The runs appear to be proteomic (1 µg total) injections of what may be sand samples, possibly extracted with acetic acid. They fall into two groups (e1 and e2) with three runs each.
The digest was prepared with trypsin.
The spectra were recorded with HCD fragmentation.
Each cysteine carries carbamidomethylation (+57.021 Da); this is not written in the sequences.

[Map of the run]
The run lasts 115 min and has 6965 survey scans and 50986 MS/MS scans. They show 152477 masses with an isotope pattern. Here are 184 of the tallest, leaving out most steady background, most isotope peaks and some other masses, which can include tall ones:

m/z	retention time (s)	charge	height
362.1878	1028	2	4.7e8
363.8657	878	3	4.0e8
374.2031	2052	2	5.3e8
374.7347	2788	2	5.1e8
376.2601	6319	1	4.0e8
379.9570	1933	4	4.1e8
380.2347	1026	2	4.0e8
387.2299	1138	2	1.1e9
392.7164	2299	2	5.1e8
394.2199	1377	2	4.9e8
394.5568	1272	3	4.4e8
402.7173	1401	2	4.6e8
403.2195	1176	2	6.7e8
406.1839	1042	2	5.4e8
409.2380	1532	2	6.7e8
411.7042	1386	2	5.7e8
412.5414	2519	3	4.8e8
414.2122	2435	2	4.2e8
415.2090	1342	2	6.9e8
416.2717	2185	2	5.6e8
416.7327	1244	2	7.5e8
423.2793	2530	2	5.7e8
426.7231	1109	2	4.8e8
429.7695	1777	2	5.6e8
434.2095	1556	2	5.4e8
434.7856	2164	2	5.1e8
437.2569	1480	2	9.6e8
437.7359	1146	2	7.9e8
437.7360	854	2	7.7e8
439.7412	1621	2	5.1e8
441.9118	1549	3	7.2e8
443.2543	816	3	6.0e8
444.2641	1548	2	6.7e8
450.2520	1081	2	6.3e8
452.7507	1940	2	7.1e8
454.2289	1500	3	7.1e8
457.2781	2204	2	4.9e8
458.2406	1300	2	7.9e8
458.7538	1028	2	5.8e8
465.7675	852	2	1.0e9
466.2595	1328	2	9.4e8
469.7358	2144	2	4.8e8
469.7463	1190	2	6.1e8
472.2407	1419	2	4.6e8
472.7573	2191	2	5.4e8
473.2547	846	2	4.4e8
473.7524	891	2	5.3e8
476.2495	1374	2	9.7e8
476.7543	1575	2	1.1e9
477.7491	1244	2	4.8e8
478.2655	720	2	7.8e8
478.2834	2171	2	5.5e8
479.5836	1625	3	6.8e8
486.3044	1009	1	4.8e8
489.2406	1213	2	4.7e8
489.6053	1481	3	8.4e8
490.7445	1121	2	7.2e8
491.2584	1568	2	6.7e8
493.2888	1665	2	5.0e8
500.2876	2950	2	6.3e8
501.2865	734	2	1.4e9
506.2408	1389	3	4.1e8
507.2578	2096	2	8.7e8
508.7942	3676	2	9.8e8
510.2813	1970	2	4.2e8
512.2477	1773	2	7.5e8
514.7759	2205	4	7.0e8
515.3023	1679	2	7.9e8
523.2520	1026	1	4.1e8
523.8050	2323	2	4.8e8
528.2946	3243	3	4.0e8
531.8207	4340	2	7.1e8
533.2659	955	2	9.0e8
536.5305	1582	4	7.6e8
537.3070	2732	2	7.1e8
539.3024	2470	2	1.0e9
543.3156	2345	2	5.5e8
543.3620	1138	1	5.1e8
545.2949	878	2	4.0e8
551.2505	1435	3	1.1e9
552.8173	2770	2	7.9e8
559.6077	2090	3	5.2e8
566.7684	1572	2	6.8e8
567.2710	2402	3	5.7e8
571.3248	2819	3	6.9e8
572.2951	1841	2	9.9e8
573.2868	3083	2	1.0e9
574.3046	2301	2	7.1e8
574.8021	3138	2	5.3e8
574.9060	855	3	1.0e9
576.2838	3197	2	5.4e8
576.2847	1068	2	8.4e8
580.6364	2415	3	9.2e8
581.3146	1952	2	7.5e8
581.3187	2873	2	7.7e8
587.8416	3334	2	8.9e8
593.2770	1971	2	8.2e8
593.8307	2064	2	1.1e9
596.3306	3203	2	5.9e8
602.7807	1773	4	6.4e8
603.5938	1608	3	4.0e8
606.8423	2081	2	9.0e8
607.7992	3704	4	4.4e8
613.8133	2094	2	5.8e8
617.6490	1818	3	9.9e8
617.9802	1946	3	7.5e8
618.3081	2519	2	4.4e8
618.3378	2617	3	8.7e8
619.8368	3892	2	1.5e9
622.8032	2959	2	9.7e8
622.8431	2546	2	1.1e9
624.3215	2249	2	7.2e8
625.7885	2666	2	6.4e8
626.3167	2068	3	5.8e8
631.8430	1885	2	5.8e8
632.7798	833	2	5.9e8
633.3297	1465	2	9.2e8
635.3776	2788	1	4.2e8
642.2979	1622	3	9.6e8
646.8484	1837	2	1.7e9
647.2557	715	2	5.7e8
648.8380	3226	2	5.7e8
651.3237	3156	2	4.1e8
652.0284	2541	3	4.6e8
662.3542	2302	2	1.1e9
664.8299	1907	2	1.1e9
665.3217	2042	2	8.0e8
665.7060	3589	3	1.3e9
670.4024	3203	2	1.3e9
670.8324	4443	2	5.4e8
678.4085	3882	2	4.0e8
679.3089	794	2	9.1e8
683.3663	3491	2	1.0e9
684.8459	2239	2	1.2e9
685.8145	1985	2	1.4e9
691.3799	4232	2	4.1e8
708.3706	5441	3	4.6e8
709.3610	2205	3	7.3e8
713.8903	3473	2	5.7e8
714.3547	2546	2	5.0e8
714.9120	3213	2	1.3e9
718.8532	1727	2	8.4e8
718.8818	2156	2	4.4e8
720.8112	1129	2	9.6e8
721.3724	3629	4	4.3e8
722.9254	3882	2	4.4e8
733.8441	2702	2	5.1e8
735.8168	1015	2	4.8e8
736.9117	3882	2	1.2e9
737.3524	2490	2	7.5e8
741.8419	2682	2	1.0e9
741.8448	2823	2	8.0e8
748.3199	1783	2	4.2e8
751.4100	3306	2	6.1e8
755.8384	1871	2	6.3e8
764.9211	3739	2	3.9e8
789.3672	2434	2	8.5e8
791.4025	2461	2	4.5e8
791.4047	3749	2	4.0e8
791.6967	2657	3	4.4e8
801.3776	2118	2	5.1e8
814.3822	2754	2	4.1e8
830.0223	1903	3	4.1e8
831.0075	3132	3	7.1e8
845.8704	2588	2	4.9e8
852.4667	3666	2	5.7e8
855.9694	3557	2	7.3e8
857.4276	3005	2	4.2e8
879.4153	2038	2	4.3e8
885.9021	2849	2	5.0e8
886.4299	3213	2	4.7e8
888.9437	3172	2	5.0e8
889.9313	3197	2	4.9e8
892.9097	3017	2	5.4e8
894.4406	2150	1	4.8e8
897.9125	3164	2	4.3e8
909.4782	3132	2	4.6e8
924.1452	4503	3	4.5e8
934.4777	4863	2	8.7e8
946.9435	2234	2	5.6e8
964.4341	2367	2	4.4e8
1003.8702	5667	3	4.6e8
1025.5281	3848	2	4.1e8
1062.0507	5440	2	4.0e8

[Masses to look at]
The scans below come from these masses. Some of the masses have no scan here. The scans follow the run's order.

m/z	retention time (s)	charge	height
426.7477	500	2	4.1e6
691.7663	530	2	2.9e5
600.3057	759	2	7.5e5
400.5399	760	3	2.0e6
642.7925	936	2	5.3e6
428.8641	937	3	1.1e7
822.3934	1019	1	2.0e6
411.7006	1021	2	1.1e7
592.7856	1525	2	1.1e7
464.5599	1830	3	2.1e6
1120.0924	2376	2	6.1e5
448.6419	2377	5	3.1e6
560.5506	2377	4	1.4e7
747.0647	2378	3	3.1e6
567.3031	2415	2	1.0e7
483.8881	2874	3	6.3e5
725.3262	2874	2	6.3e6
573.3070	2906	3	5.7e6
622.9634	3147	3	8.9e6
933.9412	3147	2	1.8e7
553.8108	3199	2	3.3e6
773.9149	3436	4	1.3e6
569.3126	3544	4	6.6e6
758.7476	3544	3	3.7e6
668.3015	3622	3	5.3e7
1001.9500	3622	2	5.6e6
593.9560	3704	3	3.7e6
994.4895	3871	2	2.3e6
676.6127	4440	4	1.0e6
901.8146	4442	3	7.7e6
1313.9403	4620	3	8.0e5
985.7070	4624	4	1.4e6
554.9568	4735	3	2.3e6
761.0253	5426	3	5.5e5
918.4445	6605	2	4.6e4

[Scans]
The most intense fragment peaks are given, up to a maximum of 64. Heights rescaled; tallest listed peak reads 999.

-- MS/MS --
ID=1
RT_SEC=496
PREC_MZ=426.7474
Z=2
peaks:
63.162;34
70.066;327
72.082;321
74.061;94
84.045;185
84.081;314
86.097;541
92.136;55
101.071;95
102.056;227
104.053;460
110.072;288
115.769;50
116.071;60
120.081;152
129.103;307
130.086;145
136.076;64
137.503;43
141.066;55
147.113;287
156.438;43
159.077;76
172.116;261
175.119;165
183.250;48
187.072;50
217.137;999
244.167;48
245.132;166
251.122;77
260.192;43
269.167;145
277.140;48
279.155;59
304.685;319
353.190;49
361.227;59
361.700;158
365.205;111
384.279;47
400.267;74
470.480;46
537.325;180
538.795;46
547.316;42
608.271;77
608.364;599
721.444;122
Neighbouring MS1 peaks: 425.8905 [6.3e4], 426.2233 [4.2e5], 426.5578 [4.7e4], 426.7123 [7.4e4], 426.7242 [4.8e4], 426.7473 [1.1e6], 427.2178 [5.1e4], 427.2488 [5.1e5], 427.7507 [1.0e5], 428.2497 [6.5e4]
Leading candidate: MIAHRPK
Estimated probability: 99%
Peak annotations:
  70.066 imm. P
  84.081 imm. K-NH3
  86.097 imm. L/I
  104.053 imm. M
  110.072 imm. H
  129.103 y(1)-H2O
  130.086 y(1)-NH3
  147.113 y(1)
  217.137 a(2)
  244.167 y(2)
  245.132 b(2)
  269.167 y(4)^2
  304.685 y(5)^2
  361.227 y(6)^2
  365.205 internal-AHR
  400.267 y(3)
  537.325 y(4)
  608.364 y(5)
  721.444 y(6)

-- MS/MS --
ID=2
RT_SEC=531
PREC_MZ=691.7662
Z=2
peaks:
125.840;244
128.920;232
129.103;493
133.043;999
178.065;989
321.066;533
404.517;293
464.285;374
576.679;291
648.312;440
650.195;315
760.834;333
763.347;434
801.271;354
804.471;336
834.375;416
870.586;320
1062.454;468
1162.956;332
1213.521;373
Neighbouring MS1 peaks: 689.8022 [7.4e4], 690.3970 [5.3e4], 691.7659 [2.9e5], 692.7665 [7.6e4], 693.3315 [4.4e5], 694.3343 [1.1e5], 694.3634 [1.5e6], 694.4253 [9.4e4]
Leading candidate: CCNNADNCNLK
Estimated probability: 90%
Peak annotations:
  129.103 y(1)-H2O
  133.043 a(1)
  321.066 b(2)
  648.312 y(5)
  763.347 y(6)
  834.375 y(7)
  1062.454 y(9)

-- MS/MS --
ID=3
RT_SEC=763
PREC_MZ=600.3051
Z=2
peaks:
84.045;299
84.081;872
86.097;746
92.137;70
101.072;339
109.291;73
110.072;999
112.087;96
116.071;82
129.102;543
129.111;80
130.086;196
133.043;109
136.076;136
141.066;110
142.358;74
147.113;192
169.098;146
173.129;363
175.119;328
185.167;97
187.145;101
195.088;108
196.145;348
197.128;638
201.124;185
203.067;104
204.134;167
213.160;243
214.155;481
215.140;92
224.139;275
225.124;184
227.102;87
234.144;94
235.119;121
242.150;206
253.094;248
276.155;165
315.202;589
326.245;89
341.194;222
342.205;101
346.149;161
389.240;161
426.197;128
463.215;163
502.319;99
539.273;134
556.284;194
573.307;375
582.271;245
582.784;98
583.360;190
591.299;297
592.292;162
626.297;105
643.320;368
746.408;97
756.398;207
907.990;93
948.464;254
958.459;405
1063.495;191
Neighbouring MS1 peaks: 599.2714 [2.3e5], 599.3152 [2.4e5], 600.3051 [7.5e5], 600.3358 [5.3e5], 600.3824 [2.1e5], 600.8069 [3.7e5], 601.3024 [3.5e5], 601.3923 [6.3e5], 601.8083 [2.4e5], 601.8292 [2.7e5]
Leading candidate: QLSDLSTNHGK
Estimated probability: 99%
Peak annotations:
  84.045 imm. Q-NH3
  84.081 imm. K-NH3
  86.097 imm. L/I
  101.072 a(1)
  110.072 imm. H
  129.102 y(1)-H2O
  130.086 y(1)-NH3
  147.113 y(1)
  204.134 y(2)
  214.155 a(2)
  224.139 b(2)-H2O
  225.124 b(2)-NH3
  242.150 b(2)
  341.194 y(3)
  426.197 b(4)-H2O
  556.284 y(5)
  591.299 precursor-H2O^2
  643.320 y(6)
  756.398 y(7)
  958.459 y(9)

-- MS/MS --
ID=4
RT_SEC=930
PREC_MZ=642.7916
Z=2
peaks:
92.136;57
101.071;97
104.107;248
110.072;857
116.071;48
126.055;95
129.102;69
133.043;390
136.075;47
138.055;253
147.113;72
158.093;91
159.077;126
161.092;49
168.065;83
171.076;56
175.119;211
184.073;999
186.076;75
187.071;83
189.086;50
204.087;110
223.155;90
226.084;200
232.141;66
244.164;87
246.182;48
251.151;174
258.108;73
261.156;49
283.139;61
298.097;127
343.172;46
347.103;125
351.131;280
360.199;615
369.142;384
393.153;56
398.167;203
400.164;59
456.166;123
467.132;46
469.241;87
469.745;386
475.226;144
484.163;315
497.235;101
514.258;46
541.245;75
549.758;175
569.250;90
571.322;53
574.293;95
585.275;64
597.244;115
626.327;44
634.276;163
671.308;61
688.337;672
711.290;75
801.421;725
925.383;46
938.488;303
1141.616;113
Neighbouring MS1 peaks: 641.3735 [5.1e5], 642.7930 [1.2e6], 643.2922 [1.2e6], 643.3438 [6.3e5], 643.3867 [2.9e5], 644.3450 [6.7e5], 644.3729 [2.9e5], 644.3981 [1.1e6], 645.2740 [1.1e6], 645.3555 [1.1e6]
Leading candidate: DACHLNVDQGR
Estimated probability: 99%
Peak annotations:
  101.071 imm. Q
  110.072 imm. H
  133.043 imm. C(cam)
  158.093 y(1)-NH3
  159.077 a(2)
  175.119 y(1)
  187.071 b(2)
  223.155 internal-HL-CO
  232.141 y(2)
  251.151 internal-HL
  298.097 internal-CH
  343.172 y(3)-NH3
  347.103 b(3)
  360.199 y(3)
  456.166 a(4)
  469.745 y(8)^2
  475.226 y(4)
  484.163 b(4)
  541.245 y(9)-NH3^2
  549.758 y(9)^2
  569.250 a(5)
  574.293 y(5)
  585.275 y(10)^2
  597.244 b(5)
  634.276 precursor-NH3^2
  671.308 y(6)-NH3
  688.337 y(6)
  711.290 b(6)
  801.421 y(7)
  925.383 b(8)
  938.488 y(8)

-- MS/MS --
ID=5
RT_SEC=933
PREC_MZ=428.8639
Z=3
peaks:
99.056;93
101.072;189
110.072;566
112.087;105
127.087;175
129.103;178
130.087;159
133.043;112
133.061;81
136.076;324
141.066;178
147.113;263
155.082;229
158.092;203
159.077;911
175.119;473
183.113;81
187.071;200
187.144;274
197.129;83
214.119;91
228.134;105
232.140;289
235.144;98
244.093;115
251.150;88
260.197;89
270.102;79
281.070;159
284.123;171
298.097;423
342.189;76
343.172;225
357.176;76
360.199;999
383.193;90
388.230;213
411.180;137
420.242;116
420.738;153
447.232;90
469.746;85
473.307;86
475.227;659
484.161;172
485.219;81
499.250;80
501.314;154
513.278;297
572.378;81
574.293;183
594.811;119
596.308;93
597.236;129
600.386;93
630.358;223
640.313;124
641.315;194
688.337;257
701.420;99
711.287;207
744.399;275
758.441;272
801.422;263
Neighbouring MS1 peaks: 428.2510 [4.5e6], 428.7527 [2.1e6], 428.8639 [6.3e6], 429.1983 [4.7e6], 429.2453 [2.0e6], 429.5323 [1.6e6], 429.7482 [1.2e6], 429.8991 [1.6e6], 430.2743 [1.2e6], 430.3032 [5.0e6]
Same neutral mass as scan 4, at another charge and at about the same time. Shared peaks include that scan's y(1), y(2), y(3), y(4), y(5), y(6), y(7) and y(8)^2.
Leading candidate: DACHLNVDQGR
Estimated probability: 99%
Peak annotations:
  101.072 imm. Q
  110.072 imm. H
  112.087 imm. R-NH3
  133.043 imm. C(cam)
  158.092 y(1)-NH3
  159.077 a(2)
  175.119 y(1)
  187.071 b(2)
  214.119 internal-NV
  228.134 internal-LN
  232.140 y(2)
  244.093 internal-DQ
  251.150 internal-HL
  270.102 internal-CH-CO
  298.097 internal-CH
  342.189 y(3)-H2O
  343.172 y(3)-NH3
  360.199 y(3)
  411.180 internal-CHL
  469.746 y(8)^2
  475.227 y(4)
  484.161 b(4)
  574.293 y(5)
  688.337 y(6)
  711.287 b(6)
  801.422 y(7)

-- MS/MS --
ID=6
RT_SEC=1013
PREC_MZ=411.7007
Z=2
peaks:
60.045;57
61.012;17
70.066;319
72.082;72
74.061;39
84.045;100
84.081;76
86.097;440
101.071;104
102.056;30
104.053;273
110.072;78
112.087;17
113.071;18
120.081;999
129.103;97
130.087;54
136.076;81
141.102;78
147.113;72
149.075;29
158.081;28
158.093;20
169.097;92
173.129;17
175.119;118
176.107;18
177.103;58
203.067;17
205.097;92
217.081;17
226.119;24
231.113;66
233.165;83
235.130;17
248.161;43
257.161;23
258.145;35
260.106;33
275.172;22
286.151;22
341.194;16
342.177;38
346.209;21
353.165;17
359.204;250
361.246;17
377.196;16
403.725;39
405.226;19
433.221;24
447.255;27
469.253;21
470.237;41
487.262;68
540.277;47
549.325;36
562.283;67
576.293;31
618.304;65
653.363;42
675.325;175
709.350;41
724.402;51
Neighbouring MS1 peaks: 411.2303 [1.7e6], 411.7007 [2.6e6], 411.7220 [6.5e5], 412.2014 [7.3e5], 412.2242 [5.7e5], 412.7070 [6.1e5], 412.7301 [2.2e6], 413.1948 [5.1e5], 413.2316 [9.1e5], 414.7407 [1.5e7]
Leading candidate: FGMQPSR
Estimated probability: 99%
Peak annotations:
  60.045 imm. S
  70.066 imm. P
  84.045 imm. Q-NH3
  101.071 imm. Q
  104.053 imm. M
  112.087 imm. R-NH3
  120.081 imm. F
  158.093 y(1)-NH3
  175.119 y(1)
  177.103 a(2)
  205.097 b(2)
  226.119 internal-QP
  235.130 y(4)-H2O^2
  260.106 internal-MQ
  341.194 y(3)-H2O
  342.177 y(3)-NH3
  359.204 y(3)
  469.253 y(4)-H2O
  470.237 y(4)-NH3
  487.262 y(4)
  618.304 y(5)
  675.325 y(6)

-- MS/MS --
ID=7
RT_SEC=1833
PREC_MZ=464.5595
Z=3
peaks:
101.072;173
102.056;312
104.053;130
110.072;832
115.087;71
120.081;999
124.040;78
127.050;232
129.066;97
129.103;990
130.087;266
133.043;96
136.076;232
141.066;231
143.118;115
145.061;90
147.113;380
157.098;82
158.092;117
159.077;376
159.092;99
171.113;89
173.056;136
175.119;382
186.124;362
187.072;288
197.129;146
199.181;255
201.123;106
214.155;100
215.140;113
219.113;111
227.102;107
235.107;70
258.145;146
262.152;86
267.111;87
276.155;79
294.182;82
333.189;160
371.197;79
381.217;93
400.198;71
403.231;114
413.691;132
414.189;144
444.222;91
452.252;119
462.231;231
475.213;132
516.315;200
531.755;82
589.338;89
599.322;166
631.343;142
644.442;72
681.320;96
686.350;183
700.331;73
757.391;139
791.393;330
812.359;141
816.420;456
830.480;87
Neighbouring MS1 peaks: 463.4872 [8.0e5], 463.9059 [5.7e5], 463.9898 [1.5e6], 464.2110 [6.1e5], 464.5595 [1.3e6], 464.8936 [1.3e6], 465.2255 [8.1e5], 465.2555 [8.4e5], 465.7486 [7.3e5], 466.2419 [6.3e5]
Leading candidate: ITDLHMSNGFEK
Estimated probability: 99%
Peak annotations:
  102.056 imm. E
  104.053 imm. M
  110.072 imm. H
  120.081 imm. F
  129.103 y(1)-H2O
  130.087 y(1)-NH3
  147.113 y(1)
  197.129 b(2)-H2O
  215.140 b(2)
  258.145 y(2)-H2O
  276.155 y(2)
  462.231 y(4)-H2O
  475.213 y(8)^2
  531.755 y(9)^2
  681.320 y(6)
  812.359 y(7)

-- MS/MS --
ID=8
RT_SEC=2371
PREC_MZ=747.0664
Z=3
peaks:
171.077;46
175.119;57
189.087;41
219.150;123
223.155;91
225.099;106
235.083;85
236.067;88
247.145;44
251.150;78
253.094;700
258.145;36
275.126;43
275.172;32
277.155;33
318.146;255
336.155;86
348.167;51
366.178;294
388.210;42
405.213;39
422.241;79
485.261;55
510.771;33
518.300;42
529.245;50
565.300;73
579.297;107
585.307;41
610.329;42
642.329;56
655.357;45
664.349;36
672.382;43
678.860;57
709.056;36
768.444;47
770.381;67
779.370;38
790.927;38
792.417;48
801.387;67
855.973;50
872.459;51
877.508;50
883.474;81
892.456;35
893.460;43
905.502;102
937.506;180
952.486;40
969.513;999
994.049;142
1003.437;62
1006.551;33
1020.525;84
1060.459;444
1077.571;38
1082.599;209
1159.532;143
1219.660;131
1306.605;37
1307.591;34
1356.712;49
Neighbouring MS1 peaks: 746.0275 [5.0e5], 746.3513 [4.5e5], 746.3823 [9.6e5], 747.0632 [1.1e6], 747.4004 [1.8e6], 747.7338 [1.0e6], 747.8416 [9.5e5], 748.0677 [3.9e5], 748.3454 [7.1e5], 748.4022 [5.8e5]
Leading candidate: DHIYLQLHHLPAEQLQQR
Estimated probability: 99%
Peak annotations:
  175.119 y(1)
  223.155 internal-HI-CO
  225.099 a(2)
  235.083 b(2)-H2O
  251.150 internal-HI
  253.094 b(2)
  275.126 internal-HH
  277.155 internal-IY
  348.167 b(3)-H2O
  366.178 b(3)
  388.210 internal-LHH
  405.213 internal-YLQ
  485.261 y(8)^2
  510.771 b(8)^2
  518.300 internal-IYLQ
  529.245 b(4)
  579.297 b(9)^2
  610.329 y(10)^2
  642.329 b(5)
  655.357 y(5)-NH3
  672.382 y(5)
  678.860 y(11)^2
  770.381 b(6)
  790.927 y(13)-NH3^2
  855.973 y(14)^2
  872.459 y(7)
  883.474 b(7)
  937.506 y(15)^2
  952.486 y(8)-NH3
  969.513 y(8)
  994.049 y(16)^2
  1020.525 b(8)
  1082.599 y(9)
  1219.660 y(10)
  1356.712 y(11)

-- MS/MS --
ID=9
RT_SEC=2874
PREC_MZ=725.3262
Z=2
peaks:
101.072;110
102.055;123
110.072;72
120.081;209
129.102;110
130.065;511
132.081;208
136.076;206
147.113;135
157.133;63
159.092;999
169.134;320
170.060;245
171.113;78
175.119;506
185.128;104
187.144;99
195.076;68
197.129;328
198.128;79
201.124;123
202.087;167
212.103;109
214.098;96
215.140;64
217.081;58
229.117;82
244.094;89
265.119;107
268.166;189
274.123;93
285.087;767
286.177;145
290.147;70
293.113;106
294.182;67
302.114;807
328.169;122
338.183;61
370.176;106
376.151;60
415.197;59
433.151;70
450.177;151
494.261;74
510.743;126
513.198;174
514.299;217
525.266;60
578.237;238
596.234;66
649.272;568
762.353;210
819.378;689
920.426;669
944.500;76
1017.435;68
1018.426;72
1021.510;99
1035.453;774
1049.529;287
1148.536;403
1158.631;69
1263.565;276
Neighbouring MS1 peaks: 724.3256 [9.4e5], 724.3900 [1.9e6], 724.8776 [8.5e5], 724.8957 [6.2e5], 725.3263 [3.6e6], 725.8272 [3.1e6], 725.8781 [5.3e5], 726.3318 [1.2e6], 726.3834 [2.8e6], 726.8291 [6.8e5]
Leading candidate: WDIDTGLAQCDR
Estimated probability: 99%
Peak annotations:
  101.072 imm. Q
  157.133 internal-LA-CO
  159.092 imm. W
  171.113 internal-GL
  175.119 y(1)
  185.128 internal-LA
  201.124 internal-DI-CO
  217.081 internal-DT
  229.117 internal-DI
  290.147 y(2)
  302.114 b(2)
  415.197 b(3)
  433.151 y(3)-NH3
  450.177 y(3)
  578.237 y(4)
  649.272 y(5)
  762.353 y(6)
  819.378 y(7)
  920.426 y(8)
  1017.435 y(9)-H2O
  1018.426 y(9)-NH3
  1035.453 y(9)
  1148.536 y(10)
  1263.565 y(11)

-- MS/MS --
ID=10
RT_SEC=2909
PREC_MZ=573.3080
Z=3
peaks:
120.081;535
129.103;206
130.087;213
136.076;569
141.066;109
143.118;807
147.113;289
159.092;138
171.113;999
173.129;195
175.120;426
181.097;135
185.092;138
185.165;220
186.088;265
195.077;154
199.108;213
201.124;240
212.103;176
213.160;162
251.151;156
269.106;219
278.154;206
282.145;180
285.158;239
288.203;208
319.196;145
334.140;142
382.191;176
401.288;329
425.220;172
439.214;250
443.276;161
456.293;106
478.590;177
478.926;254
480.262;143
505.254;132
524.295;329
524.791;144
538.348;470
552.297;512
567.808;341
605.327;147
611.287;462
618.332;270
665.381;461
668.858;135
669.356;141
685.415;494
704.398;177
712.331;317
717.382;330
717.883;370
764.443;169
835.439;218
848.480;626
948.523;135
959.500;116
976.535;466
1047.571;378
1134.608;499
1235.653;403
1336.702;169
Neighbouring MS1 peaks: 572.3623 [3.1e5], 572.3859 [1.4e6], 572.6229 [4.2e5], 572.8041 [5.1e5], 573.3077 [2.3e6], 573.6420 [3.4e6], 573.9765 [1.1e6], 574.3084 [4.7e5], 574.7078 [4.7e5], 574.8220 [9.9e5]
Leading candidate: VANPTTSAQYFHLLR
Estimated probability: 99%
Peak annotations:
  120.081 imm. F
  136.076 imm. Y
  143.118 a(2)
  171.113 b(2)
  175.120 y(1)
  181.097 internal-PT-H2O
  186.088 internal-AN
  199.108 internal-PT
  212.103 internal-NP
  251.151 internal-HL
  285.158 b(3)
  288.203 y(2)
  401.288 y(3)
  478.590 y(12)^3
  478.926 y(12)^3 isotope
  480.262 y(7)-NH3^2
  524.295 y(8)^2
  538.348 y(4)
  567.808 y(9)^2
  618.332 y(10)^2
  668.858 y(11)^2
  669.356 y(11)^2 isotope
  685.415 y(5)
  717.382 y(12)^2
  717.883 y(12)^2 isotope
  848.480 y(6)
  976.535 y(7)
  1047.571 y(8)
  1134.608 y(9)
  1235.653 y(10)
  1336.702 y(11)

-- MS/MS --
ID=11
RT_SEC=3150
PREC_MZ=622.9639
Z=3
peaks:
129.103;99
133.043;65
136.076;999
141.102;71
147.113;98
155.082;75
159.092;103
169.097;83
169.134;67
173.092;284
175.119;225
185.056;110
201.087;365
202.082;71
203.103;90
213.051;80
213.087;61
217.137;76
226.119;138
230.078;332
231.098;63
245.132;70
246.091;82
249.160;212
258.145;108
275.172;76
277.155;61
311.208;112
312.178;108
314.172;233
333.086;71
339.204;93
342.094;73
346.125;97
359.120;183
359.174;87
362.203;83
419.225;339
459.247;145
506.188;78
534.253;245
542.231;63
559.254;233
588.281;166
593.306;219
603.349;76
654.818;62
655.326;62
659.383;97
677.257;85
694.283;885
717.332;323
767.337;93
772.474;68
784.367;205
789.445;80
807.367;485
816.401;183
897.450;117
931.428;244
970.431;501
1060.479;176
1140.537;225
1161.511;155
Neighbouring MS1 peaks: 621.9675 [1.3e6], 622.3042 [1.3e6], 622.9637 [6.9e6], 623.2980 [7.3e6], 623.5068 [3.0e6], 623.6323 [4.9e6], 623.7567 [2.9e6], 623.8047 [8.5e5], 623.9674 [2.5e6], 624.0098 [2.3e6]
Leading candidate: AELMNPAGIYICDGSQK
Estimated probability: 99%
Peak annotations:
  129.103 y(1)-H2O
  133.043 imm. C(cam)
  136.076 imm. Y
  141.102 internal-PA-CO
  147.113 y(1)
  169.097 internal-PA
  173.092 a(2)
  201.087 b(2)
  217.137 internal-LM-CO
  226.119 internal-PAG
  245.132 internal-LM
  246.091 internal-MN
  249.160 internal-IY-CO
  258.145 y(2)-NH3
  275.172 y(2)
  277.155 internal-IY
  314.172 b(3)
  333.086 internal-CDG
  339.204 internal-PAGI
  359.174 internal-LMN
  362.203 y(3)
  419.225 y(4)
  534.253 y(5)
  542.231 b(5)-NH3
  559.254 b(5)
  654.818 y(12)^2
  655.326 y(12)^2 isotope
  677.257 y(6)-NH3
  694.283 y(6)
  767.337 b(8)-NH3
  784.367 b(8)
  807.367 y(7)
  897.450 b(9)
  970.431 y(8)
  1140.537 y(10)
Probable co-eluting peptide: DNEFMTADNYETEDVEEFHR, 4+, precursor 623.51. Ions: y(1) 175.119, b(2) 230.078, y(2) 312.178, b(3) 359.120, y(3) 459.247, b(4) 506.188, y(5) 717.332, y(6) 816.401, y(7) 931.428, y(9) 1161.511

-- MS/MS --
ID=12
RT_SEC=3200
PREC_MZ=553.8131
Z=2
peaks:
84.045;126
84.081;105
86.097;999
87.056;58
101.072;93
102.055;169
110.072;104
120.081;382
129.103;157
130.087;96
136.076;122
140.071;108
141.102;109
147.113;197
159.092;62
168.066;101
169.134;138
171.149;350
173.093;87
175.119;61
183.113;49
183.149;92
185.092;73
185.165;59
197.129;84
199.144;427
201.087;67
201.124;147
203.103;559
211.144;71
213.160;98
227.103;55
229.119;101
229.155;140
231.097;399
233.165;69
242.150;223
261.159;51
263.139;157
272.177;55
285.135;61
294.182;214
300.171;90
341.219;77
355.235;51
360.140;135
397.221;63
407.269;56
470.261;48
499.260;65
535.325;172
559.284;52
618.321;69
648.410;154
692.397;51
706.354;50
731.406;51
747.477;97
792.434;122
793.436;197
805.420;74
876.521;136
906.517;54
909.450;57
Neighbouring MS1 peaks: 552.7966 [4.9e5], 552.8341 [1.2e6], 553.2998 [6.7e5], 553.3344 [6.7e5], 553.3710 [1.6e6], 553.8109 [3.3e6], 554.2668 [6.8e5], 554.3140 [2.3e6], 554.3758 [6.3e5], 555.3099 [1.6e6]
Leading candidate: TEEVIGALFK
Estimated probability: 90%
Peak annotations:
  84.045 imm. E-H2O
  84.081 imm. K-NH3
  86.097 imm. L/I
  102.055 imm. E
  120.081 imm. F
  129.103 y(1)-H2O
  130.087 y(1)-NH3
  147.113 y(1)
  185.165 internal-VI-CO
  201.124 internal-EV-CO
  203.103 a(2)
  213.160 internal-VI
  229.119 internal-EV
  231.097 b(2)
  233.165 internal-LF-CO
  242.150 internal-IGA
  261.159 internal-LF
  294.182 y(2)
  341.219 internal-VIGA
  355.235 internal-IGAL
  360.140 b(3)
  407.269 y(3)
  535.325 y(5)
  648.410 y(6)
  747.477 y(7)
  876.521 y(8)

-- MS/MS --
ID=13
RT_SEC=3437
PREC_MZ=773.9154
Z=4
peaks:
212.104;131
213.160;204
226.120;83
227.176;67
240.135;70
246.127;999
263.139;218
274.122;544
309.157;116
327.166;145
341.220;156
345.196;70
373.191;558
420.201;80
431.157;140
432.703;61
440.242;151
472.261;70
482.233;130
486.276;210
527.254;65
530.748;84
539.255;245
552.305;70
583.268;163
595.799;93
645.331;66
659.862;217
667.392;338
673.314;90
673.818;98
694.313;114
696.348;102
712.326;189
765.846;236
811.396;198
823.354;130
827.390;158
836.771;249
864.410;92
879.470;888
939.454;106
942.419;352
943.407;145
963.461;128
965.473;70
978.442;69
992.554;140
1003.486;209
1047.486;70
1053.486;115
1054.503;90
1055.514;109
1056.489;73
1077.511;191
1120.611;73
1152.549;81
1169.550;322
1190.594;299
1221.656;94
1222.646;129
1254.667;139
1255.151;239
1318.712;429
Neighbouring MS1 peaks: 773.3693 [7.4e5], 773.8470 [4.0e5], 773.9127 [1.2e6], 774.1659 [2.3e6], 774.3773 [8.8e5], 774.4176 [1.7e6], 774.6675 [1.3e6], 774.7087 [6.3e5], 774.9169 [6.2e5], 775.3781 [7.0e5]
Leading candidate: CIVLVPQTGSHQQVNLPTQLPDHELLR
Estimated probability: 90%
Peak annotations:
  213.160 internal-IV
  226.120 internal-PQ
  227.176 internal-LL
  246.127 a(2)
  274.122 b(2)
  309.157 internal-PQT-H2O
  327.166 internal-PQT
  345.196 a(3)
  373.191 b(3)
  440.242 y(7)^2
  486.276 b(4)
  659.862 y(11)^2
  667.392 y(5)
  836.771 y(22)^3
  879.470 y(7)
  992.554 y(8)
  1120.611 y(9)
  1221.656 y(10)
  1318.712 y(11)
Probable co-eluting peptide: TEHGSTVVQNVNIDMIYGGMR, 3+, precursor 774.38. Ions: y(4) 420.201, y(5) 583.268, y(6) 696.348, b(7) 712.326, b(8) 811.396, y(7) 827.390, b(9) 939.454, y(8) 942.419, y(10) 1169.550

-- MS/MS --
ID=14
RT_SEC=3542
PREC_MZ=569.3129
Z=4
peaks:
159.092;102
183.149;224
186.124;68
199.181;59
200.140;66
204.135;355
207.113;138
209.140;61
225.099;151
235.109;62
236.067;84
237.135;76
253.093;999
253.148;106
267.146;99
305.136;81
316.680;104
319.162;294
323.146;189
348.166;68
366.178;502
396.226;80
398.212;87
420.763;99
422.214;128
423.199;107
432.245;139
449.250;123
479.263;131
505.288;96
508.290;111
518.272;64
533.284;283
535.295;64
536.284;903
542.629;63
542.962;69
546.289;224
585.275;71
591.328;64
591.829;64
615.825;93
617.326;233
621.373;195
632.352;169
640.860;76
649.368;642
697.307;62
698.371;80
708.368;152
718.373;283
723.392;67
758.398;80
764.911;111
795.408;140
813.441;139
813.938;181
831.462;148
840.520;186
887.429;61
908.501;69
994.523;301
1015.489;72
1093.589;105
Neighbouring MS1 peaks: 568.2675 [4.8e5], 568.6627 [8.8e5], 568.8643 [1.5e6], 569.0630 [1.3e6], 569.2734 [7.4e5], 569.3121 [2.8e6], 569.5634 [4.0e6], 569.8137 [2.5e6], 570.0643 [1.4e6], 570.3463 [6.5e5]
Leading candidate: DHILGLPIGQHVYLTANIDGK
Estimated probability: 99%
Peak annotations:
  186.124 y(2)-H2O
  204.135 y(2)
  209.140 internal-HV-CO
  225.099 a(2)
  237.135 internal-HV
  253.093 b(2)
  319.162 y(3)
  323.146 internal-GQH
  348.166 b(3)-H2O
  366.178 b(3)
  396.226 internal-PIGQ
  422.214 internal-GQHV
  432.245 y(4)
  479.263 b(4)
  508.290 a(5)
  518.272 b(5)-H2O
  533.284 internal-PIGQH
  536.284 b(5)
  542.629 y(15)^3
  542.962 y(15)^3 isotope
  546.289 y(5)
  591.328 b(11)^2
  591.829 b(11)^2 isotope
  615.825 y(11)^2
  617.326 y(6)
  621.373 a(6)
  632.352 b(12)-NH3^2
  640.860 b(12)^2
  649.368 b(6)
  708.368 y(13)^2
  718.373 y(7)
  764.911 y(14)^2
  813.441 y(15)^2
  813.938 y(15)^2 isotope
  831.462 y(8)
  994.523 y(9)
  1093.589 y(10)

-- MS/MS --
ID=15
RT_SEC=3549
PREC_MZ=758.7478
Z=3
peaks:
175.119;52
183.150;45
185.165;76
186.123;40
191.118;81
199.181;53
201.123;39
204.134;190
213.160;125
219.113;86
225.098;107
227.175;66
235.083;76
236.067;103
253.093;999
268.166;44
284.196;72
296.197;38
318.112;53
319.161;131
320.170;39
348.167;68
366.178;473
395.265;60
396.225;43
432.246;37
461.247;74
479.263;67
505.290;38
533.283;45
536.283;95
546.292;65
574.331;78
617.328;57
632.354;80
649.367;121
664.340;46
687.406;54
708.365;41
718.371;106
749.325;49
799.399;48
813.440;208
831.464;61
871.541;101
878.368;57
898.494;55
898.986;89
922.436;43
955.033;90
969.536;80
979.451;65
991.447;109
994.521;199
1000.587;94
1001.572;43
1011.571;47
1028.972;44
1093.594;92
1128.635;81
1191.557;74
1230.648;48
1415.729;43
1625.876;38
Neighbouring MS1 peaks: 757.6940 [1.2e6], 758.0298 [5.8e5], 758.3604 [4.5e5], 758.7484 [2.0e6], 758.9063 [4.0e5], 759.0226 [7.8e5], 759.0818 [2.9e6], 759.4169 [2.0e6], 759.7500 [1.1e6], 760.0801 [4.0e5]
The same neutral mass as scan 14, in a different charge state and at about the same time. Recurring here: that scan's y(5), y(6), y(7), y(8), y(9), y(10), y(13)^2 and y(15)^2.
Leading candidate: DHILGLPIGQHVYLTANIDGK
Estimated probability: 99%
Peak annotations:
  186.123 y(2)-H2O
  199.181 internal-IL-CO
  204.134 y(2)
  225.098 a(2)
  227.175 internal-IL
  235.083 b(2)-H2O
  253.093 b(2)
  268.166 internal-GLP
  284.196 internal-ILG
  319.161 y(3)
  348.167 b(3)-H2O
  366.178 b(3)
  396.225 internal-PIGQ
  432.246 y(4)
  461.247 b(4)-H2O
  479.263 b(4)
  533.283 internal-PIGQH
  536.283 b(5)
  546.292 y(5)
  617.328 y(6)
  632.354 b(12)-NH3^2
  649.367 b(6)
  708.365 y(13)^2
  718.371 y(7)
  813.440 y(15)^2
  831.464 y(8)
  898.494 y(17)^2
  955.033 y(18)^2
  969.536 b(18)-H2O^2
  994.521 y(9)
  1011.571 y(19)^2
  1093.594 y(10)
  1230.648 y(11)
  1415.729 y(13)
  1625.876 y(15)

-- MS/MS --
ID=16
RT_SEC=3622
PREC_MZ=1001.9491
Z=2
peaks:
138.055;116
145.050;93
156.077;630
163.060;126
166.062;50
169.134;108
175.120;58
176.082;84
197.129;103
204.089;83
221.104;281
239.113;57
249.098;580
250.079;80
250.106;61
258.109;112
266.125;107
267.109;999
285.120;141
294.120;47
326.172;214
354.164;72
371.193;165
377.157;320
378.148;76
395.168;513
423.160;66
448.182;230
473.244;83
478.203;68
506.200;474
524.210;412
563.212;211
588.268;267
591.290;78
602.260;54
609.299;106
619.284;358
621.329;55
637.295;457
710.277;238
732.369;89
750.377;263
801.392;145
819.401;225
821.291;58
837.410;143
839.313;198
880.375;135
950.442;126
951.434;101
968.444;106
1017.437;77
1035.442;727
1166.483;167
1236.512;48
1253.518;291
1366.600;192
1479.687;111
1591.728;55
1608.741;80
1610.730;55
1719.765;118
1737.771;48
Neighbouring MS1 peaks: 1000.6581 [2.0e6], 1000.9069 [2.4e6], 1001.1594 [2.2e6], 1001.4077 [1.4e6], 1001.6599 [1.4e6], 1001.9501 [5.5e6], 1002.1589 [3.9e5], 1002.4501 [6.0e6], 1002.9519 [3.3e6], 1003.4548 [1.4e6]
Leading candidate: EHQELLSMPVEFDYEH
Estimated probability: 99%
Peak annotations:
  156.077 y(1)
  169.134 internal-PV-CO
  197.129 internal-PV
  239.113 a(2)
  249.098 b(2)-H2O
  258.109 internal-QE
  266.125 internal-HQ
  267.109 b(2)
  285.120 y(2)
  326.172 internal-PVE
  371.193 internal-QEL
  377.157 b(3)-H2O
  395.168 b(3)
  448.182 y(3)
  506.200 b(4)-H2O
  524.210 b(4)
  563.212 y(4)
  588.268 internal-PVEFD
  609.299 a(5)
  619.284 b(5)-H2O
  637.295 b(5)
  710.277 y(5)
  732.369 b(6)-H2O
  750.377 b(6)
  819.401 b(7)-H2O
  837.410 b(7)
  839.313 y(6)
  950.442 b(8)-H2O
  968.444 b(8)
  1017.437 y(8)-H2O
  1035.442 y(8)
  1166.483 y(9)
  1253.518 y(10)
  1366.600 y(11)
  1479.687 y(12)
  1719.765 y(14)-NH3

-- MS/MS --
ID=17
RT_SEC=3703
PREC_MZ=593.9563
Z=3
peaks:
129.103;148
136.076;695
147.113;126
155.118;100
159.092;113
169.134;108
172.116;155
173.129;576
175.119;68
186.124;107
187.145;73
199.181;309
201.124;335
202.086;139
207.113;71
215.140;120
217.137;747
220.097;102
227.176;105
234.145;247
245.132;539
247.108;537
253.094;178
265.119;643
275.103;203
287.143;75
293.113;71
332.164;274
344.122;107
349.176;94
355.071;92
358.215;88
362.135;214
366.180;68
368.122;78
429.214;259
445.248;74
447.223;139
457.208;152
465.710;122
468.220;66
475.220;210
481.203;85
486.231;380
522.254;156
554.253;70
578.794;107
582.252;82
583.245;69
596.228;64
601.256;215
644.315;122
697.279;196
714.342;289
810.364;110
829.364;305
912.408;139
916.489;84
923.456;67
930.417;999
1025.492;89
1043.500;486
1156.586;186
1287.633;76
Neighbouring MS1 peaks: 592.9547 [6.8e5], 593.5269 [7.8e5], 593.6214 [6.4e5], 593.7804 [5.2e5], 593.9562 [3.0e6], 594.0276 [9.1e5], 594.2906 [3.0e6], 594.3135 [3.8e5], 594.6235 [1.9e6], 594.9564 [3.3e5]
Leading candidate: EYSIMLITDLDHDSK
Estimated probability: 99%
Peak annotations:
  129.103 y(1)-H2O
  136.076 imm. Y
  147.113 y(1)
  173.129 internal-SI-CO
  187.145 internal-IT-CO
  199.181 internal-LI-CO
  201.124 internal-SI
  215.140 internal-IT
  217.137 internal-IM-CO
  227.176 internal-LI
  234.145 y(2)
  245.132 internal-IM
  253.094 internal-DH
  265.119 a(2)
  275.103 b(2)-H2O
  293.113 b(2)
  332.164 internal-SIM
  349.176 y(3)
  358.215 internal-IML
  362.135 b(3)-H2O
  366.180 internal-LDH
  368.122 internal-DHD
  445.248 internal-SIML
  465.710 y(8)^2
  468.220 y(4)-H2O
  475.220 b(4)-H2O
  481.203 internal-DLDH
  486.231 y(4)
  522.254 y(9)^2
  578.794 y(10)^2
  583.245 y(5)-H2O
  601.256 y(5)
  644.315 y(11)^2
  714.342 y(6)
  829.364 y(7)
  912.408 y(8)-H2O
  930.417 y(8)
  1025.492 y(9)-H2O
  1043.500 y(9)
  1156.586 y(10)
  1287.633 y(11)

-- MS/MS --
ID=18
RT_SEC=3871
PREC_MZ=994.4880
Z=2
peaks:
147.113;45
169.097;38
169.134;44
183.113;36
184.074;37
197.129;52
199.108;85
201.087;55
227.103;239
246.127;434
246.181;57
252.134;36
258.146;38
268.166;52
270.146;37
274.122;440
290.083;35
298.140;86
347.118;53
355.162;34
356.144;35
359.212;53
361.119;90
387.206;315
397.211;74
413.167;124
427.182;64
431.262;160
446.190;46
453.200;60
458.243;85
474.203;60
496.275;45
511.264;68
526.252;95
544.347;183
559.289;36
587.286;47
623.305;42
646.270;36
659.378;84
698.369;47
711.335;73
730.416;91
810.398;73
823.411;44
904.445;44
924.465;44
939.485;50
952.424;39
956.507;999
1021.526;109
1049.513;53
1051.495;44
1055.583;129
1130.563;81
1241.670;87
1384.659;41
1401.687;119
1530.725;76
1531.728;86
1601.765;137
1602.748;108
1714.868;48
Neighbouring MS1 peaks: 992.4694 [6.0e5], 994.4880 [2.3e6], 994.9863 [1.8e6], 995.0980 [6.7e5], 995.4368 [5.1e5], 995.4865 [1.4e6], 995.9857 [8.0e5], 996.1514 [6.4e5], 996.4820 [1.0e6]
Leading candidate: CLIAECWVPEADIGQVK
Estimated probability: 99%
Peak annotations:
  147.113 y(1)
  169.134 internal-VP-CO
  197.129 internal-VP
  199.108 internal-PE-CO
  201.087 internal-AE
  227.103 internal-PE
  246.127 a(2)
  246.181 y(2)
  274.122 b(2)
  290.083 internal-EC
  298.140 internal-PEA
  347.118 internal-CW
  359.212 a(3)
  361.119 internal-AEC
  387.206 b(3)
  397.211 internal-VPEA
  413.167 internal-PEAD
  431.262 y(4)
  458.243 b(4)
  474.203 internal-IAEC
  526.252 internal-PEADI
  544.347 y(5)
  559.289 a(5)
  587.286 b(5)
  659.378 y(6)
  730.416 y(7)
  939.485 y(9)-NH3
  956.507 y(9)
  1055.583 y(10)
  1384.659 y(12)-NH3
  1401.687 y(12)
  1530.725 y(13)
  1531.728 y(13) isotope
  1601.765 y(14)

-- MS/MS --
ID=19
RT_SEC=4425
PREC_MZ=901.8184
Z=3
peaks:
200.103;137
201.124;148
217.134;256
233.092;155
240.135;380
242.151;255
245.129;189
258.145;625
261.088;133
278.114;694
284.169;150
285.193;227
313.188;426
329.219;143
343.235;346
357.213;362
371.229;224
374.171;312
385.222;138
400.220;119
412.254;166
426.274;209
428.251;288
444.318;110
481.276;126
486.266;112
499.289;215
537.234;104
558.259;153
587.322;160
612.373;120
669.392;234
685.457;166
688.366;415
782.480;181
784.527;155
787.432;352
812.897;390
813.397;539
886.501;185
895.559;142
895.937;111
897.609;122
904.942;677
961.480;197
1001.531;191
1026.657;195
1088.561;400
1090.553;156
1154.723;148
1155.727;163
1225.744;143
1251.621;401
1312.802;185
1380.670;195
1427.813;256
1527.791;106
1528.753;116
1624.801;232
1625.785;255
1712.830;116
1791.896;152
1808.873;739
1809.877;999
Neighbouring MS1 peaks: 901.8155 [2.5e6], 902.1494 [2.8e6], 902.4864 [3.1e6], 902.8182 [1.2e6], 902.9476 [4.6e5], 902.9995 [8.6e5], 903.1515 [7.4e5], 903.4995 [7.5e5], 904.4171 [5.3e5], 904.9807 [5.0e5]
Leading candidate: ISGLVAAGLIPSPFEYSDVVTTTTHK
Estimated probability: 99%
Peak annotations:
  200.103 internal-AAG
  201.124 b(2)
  217.134 internal-PF-CO
  240.135 b(3)-H2O
  242.151 internal-VAA
  245.129 internal-PF
  258.145 b(3)
  284.169 y(2)
  313.188 internal-AAGL
  343.235 a(4)
  357.213 internal-SGLV
  371.229 b(4)
  374.171 internal-PFE
  385.222 y(3)
  486.266 y(4)
  537.234 internal-PFEY
  558.259 internal-PSPFE
  587.322 y(5)
  612.373 b(7)
  669.392 b(8)
  688.366 y(6)
  782.480 b(9)
  787.432 y(7)
  812.897 y(14)^2
  813.397 y(14)^2 isotope
  886.501 y(8)
  895.559 b(10)
  895.937 y(16)-H2O^2
  904.942 y(16)^2
  961.480 y(17)^2
  1001.531 y(9)
  1088.561 y(10)
  1251.621 y(11)
  1380.670 y(12)
  1624.801 y(14)
  1808.873 y(16)
  1809.877 y(16) isotope

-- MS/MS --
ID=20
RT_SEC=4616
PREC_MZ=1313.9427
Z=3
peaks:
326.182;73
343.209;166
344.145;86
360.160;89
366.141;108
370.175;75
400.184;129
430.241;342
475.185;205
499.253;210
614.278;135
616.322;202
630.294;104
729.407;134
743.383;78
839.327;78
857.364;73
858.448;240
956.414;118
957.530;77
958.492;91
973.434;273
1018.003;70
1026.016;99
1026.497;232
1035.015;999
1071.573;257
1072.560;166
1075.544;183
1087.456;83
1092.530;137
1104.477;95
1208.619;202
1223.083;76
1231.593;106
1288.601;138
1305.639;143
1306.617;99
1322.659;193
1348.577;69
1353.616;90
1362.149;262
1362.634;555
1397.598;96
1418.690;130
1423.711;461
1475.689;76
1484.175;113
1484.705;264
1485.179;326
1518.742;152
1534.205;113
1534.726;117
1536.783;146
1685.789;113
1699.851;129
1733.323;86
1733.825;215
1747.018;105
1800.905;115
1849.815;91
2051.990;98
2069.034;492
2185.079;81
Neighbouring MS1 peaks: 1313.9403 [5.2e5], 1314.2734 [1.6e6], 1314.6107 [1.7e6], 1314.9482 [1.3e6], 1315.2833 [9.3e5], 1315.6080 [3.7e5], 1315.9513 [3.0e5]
Leading candidate: MLDDPTSNVMIFDNYDPGNTYITNHNVELWSPAR
Estimated probability: 99%
Peak annotations:
  326.182 y(3)-NH3
  343.209 y(3)
  344.145 internal-LDD
  360.160 b(3)
  370.175 internal-PGNT
  400.184 internal-PTSN
  430.241 y(4)
  475.185 b(4)
  499.253 internal-PTSNV
  616.322 y(5)
  630.294 internal-PTSNVM
  729.407 y(6)
  858.448 y(7)
  956.414 b(9)-NH3
  957.530 y(8)
  973.434 b(9)
  1026.016 y(18)-H2O^2
  1026.497 y(18)-NH3^2
  1035.015 y(18)^2
  1071.573 y(9)
  1087.456 b(10)-NH3
  1092.530 y(19)^2
  1104.477 b(10)
  1208.619 y(10)
  1288.601 y(22)^2
  1305.639 y(11)-NH3
  1322.659 y(11)
  1353.616 y(23)-NH3^2
  1362.149 y(23)^2
  1418.690 y(24)^2
  1423.711 y(12)
  1475.689 y(25)-NH3^2
  1484.175 y(25)^2
  1536.783 y(13)
  1699.851 y(14)
  1733.323 y(30)^2
  1733.825 y(30)^2 isotope
  1800.905 y(15)
  2051.990 y(18)-NH3
  2069.034 y(18)

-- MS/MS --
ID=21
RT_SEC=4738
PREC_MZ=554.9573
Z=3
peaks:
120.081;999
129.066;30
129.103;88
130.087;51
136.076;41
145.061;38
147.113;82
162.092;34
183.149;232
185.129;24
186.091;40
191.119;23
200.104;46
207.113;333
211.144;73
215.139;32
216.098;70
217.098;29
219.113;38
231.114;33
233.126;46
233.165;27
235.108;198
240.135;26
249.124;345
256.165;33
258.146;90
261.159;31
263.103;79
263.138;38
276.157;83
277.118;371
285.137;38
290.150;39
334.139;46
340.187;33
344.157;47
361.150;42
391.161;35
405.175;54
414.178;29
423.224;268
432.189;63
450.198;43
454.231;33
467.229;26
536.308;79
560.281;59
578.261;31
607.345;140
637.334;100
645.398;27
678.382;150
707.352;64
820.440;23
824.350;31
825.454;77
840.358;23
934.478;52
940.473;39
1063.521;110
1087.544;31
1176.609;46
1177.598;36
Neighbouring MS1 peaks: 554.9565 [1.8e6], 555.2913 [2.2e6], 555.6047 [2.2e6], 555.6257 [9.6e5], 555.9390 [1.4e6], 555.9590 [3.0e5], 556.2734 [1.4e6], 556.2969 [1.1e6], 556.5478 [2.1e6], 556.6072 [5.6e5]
Leading candidate: FEIPIENLFHFEK
Estimated probability: 99%
Peak annotations:
  120.081 imm. F
  129.103 y(1)-H2O
  130.087 y(1)-NH3
  147.113 y(1)
  183.149 internal-IP-CO
  211.144 internal-IP
  233.165 internal-LF-CO
  249.124 a(2)
  258.146 y(2)-H2O
  261.159 internal-LF
  276.157 y(2)
  277.118 b(2)
  285.137 internal-FH
  340.187 internal-EIP
  414.178 internal-HFE
  423.224 y(3)
  454.231 internal-PIEN
  560.281 y(4)
  637.334 y(10)^2
  707.352 y(5)
  820.440 y(6)
  934.478 y(7)
  1063.521 y(8)
  1176.609 y(9)

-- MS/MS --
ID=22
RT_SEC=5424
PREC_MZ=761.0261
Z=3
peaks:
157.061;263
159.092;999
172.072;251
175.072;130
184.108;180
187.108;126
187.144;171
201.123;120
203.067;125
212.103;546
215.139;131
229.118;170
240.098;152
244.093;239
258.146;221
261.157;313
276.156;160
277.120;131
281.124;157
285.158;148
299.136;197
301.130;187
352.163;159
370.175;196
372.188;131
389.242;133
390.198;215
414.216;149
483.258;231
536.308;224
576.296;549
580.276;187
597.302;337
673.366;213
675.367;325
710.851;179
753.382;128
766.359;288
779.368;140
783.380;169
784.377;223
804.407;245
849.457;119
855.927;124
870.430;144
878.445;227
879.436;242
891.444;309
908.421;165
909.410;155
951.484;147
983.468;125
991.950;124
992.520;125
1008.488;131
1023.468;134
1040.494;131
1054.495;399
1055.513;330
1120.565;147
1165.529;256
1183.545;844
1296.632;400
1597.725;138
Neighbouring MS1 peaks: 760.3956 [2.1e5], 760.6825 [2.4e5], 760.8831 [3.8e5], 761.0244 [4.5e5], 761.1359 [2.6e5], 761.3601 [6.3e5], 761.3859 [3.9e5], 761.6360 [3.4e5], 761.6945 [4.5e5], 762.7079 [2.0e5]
Leading candidate: SDPNSAINWIEYMSHFIEK
Estimated probability: 98%
Peak annotations:
  159.092 imm. W
  175.072 a(2)
  203.067 b(2)
  258.146 y(2)-H2O
  276.156 y(2)
  281.124 internal-PNS-H2O
  299.136 internal-PNS
  370.175 internal-PNSA
  372.188 y(6)-NH3^2
  389.242 y(3)
  414.216 internal-INW
  483.258 internal-PNSAI
  536.308 y(4)
  597.302 internal-PNSAIN
  673.366 y(5)
  891.444 y(7)
  1054.495 y(8)
  1165.529 y(9)-H2O
  1183.545 y(9)
  1296.632 y(10)

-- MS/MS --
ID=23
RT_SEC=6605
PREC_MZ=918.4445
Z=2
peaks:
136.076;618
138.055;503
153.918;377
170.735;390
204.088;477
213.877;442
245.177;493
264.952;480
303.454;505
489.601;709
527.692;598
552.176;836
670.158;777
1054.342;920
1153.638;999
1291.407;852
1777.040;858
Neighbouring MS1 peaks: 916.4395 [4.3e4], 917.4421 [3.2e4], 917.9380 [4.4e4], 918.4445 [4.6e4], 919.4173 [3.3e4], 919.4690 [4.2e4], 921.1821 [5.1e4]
Leading candidate: LIDRAQTQLNSCCTR
Estimated probability: 50%
Alternatives: none of these, 50%
Peak annotations:
  1153.638 b(10)

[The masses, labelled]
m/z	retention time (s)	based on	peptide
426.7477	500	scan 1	MIAHRPK
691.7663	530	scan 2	CCNNADNCNLK
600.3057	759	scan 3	QLSDLSTNHGK
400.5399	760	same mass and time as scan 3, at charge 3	QLSDLSTNHGK
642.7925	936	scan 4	DACHLNVDQGR
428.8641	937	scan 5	DACHLNVDQGR
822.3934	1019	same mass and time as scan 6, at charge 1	FGMQPSR
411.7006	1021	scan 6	FGMQPSR
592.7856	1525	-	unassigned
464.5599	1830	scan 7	ITDLHMSNGFEK
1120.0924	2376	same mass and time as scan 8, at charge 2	DHIYLQLHHLPAEQLQQR
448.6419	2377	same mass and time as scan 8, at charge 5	DHIYLQLHHLPAEQLQQR
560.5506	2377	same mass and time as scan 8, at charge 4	DHIYLQLHHLPAEQLQQR
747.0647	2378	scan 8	DHIYLQLHHLPAEQLQQR
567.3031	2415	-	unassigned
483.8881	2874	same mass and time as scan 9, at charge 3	WDIDTGLAQCDR
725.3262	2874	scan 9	WDIDTGLAQCDR
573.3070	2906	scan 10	VANPTTSAQYFHLLR
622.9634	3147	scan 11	AELMNPAGIYICDGSQK
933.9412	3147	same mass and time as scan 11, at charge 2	AELMNPAGIYICDGSQK
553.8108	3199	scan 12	TEEVIGALFK
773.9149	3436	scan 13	CIVLVPQTGSHQQVNLPTQLPDHELLR
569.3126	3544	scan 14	DHILGLPIGQHVYLTANIDGK
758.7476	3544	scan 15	DHILGLPIGQHVYLTANIDGK
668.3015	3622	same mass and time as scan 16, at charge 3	EHQELLSMPVEFDYEH
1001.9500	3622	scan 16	EHQELLSMPVEFDYEH
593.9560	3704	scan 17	EYSIMLITDLDHDSK
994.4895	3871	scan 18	CLIAECWVPEADIGQVK
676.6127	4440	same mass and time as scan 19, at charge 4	ISGLVAAGLIPSPFEYSDVVTTTTHK
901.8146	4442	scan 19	ISGLVAAGLIPSPFEYSDVVTTTTHK
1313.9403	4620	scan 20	MLDDPTSNVMIFDNYDPGNTYITNHNVELWSPAR
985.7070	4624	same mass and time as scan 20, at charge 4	MLDDPTSNVMIFDNYDPGNTYITNHNVELWSPAR
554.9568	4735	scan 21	FEIPIENLFHFEK
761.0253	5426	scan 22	SDPNSAINWIEYMSHFIEK
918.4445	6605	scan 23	LIDRAQTQLNSCCTR (only a guess)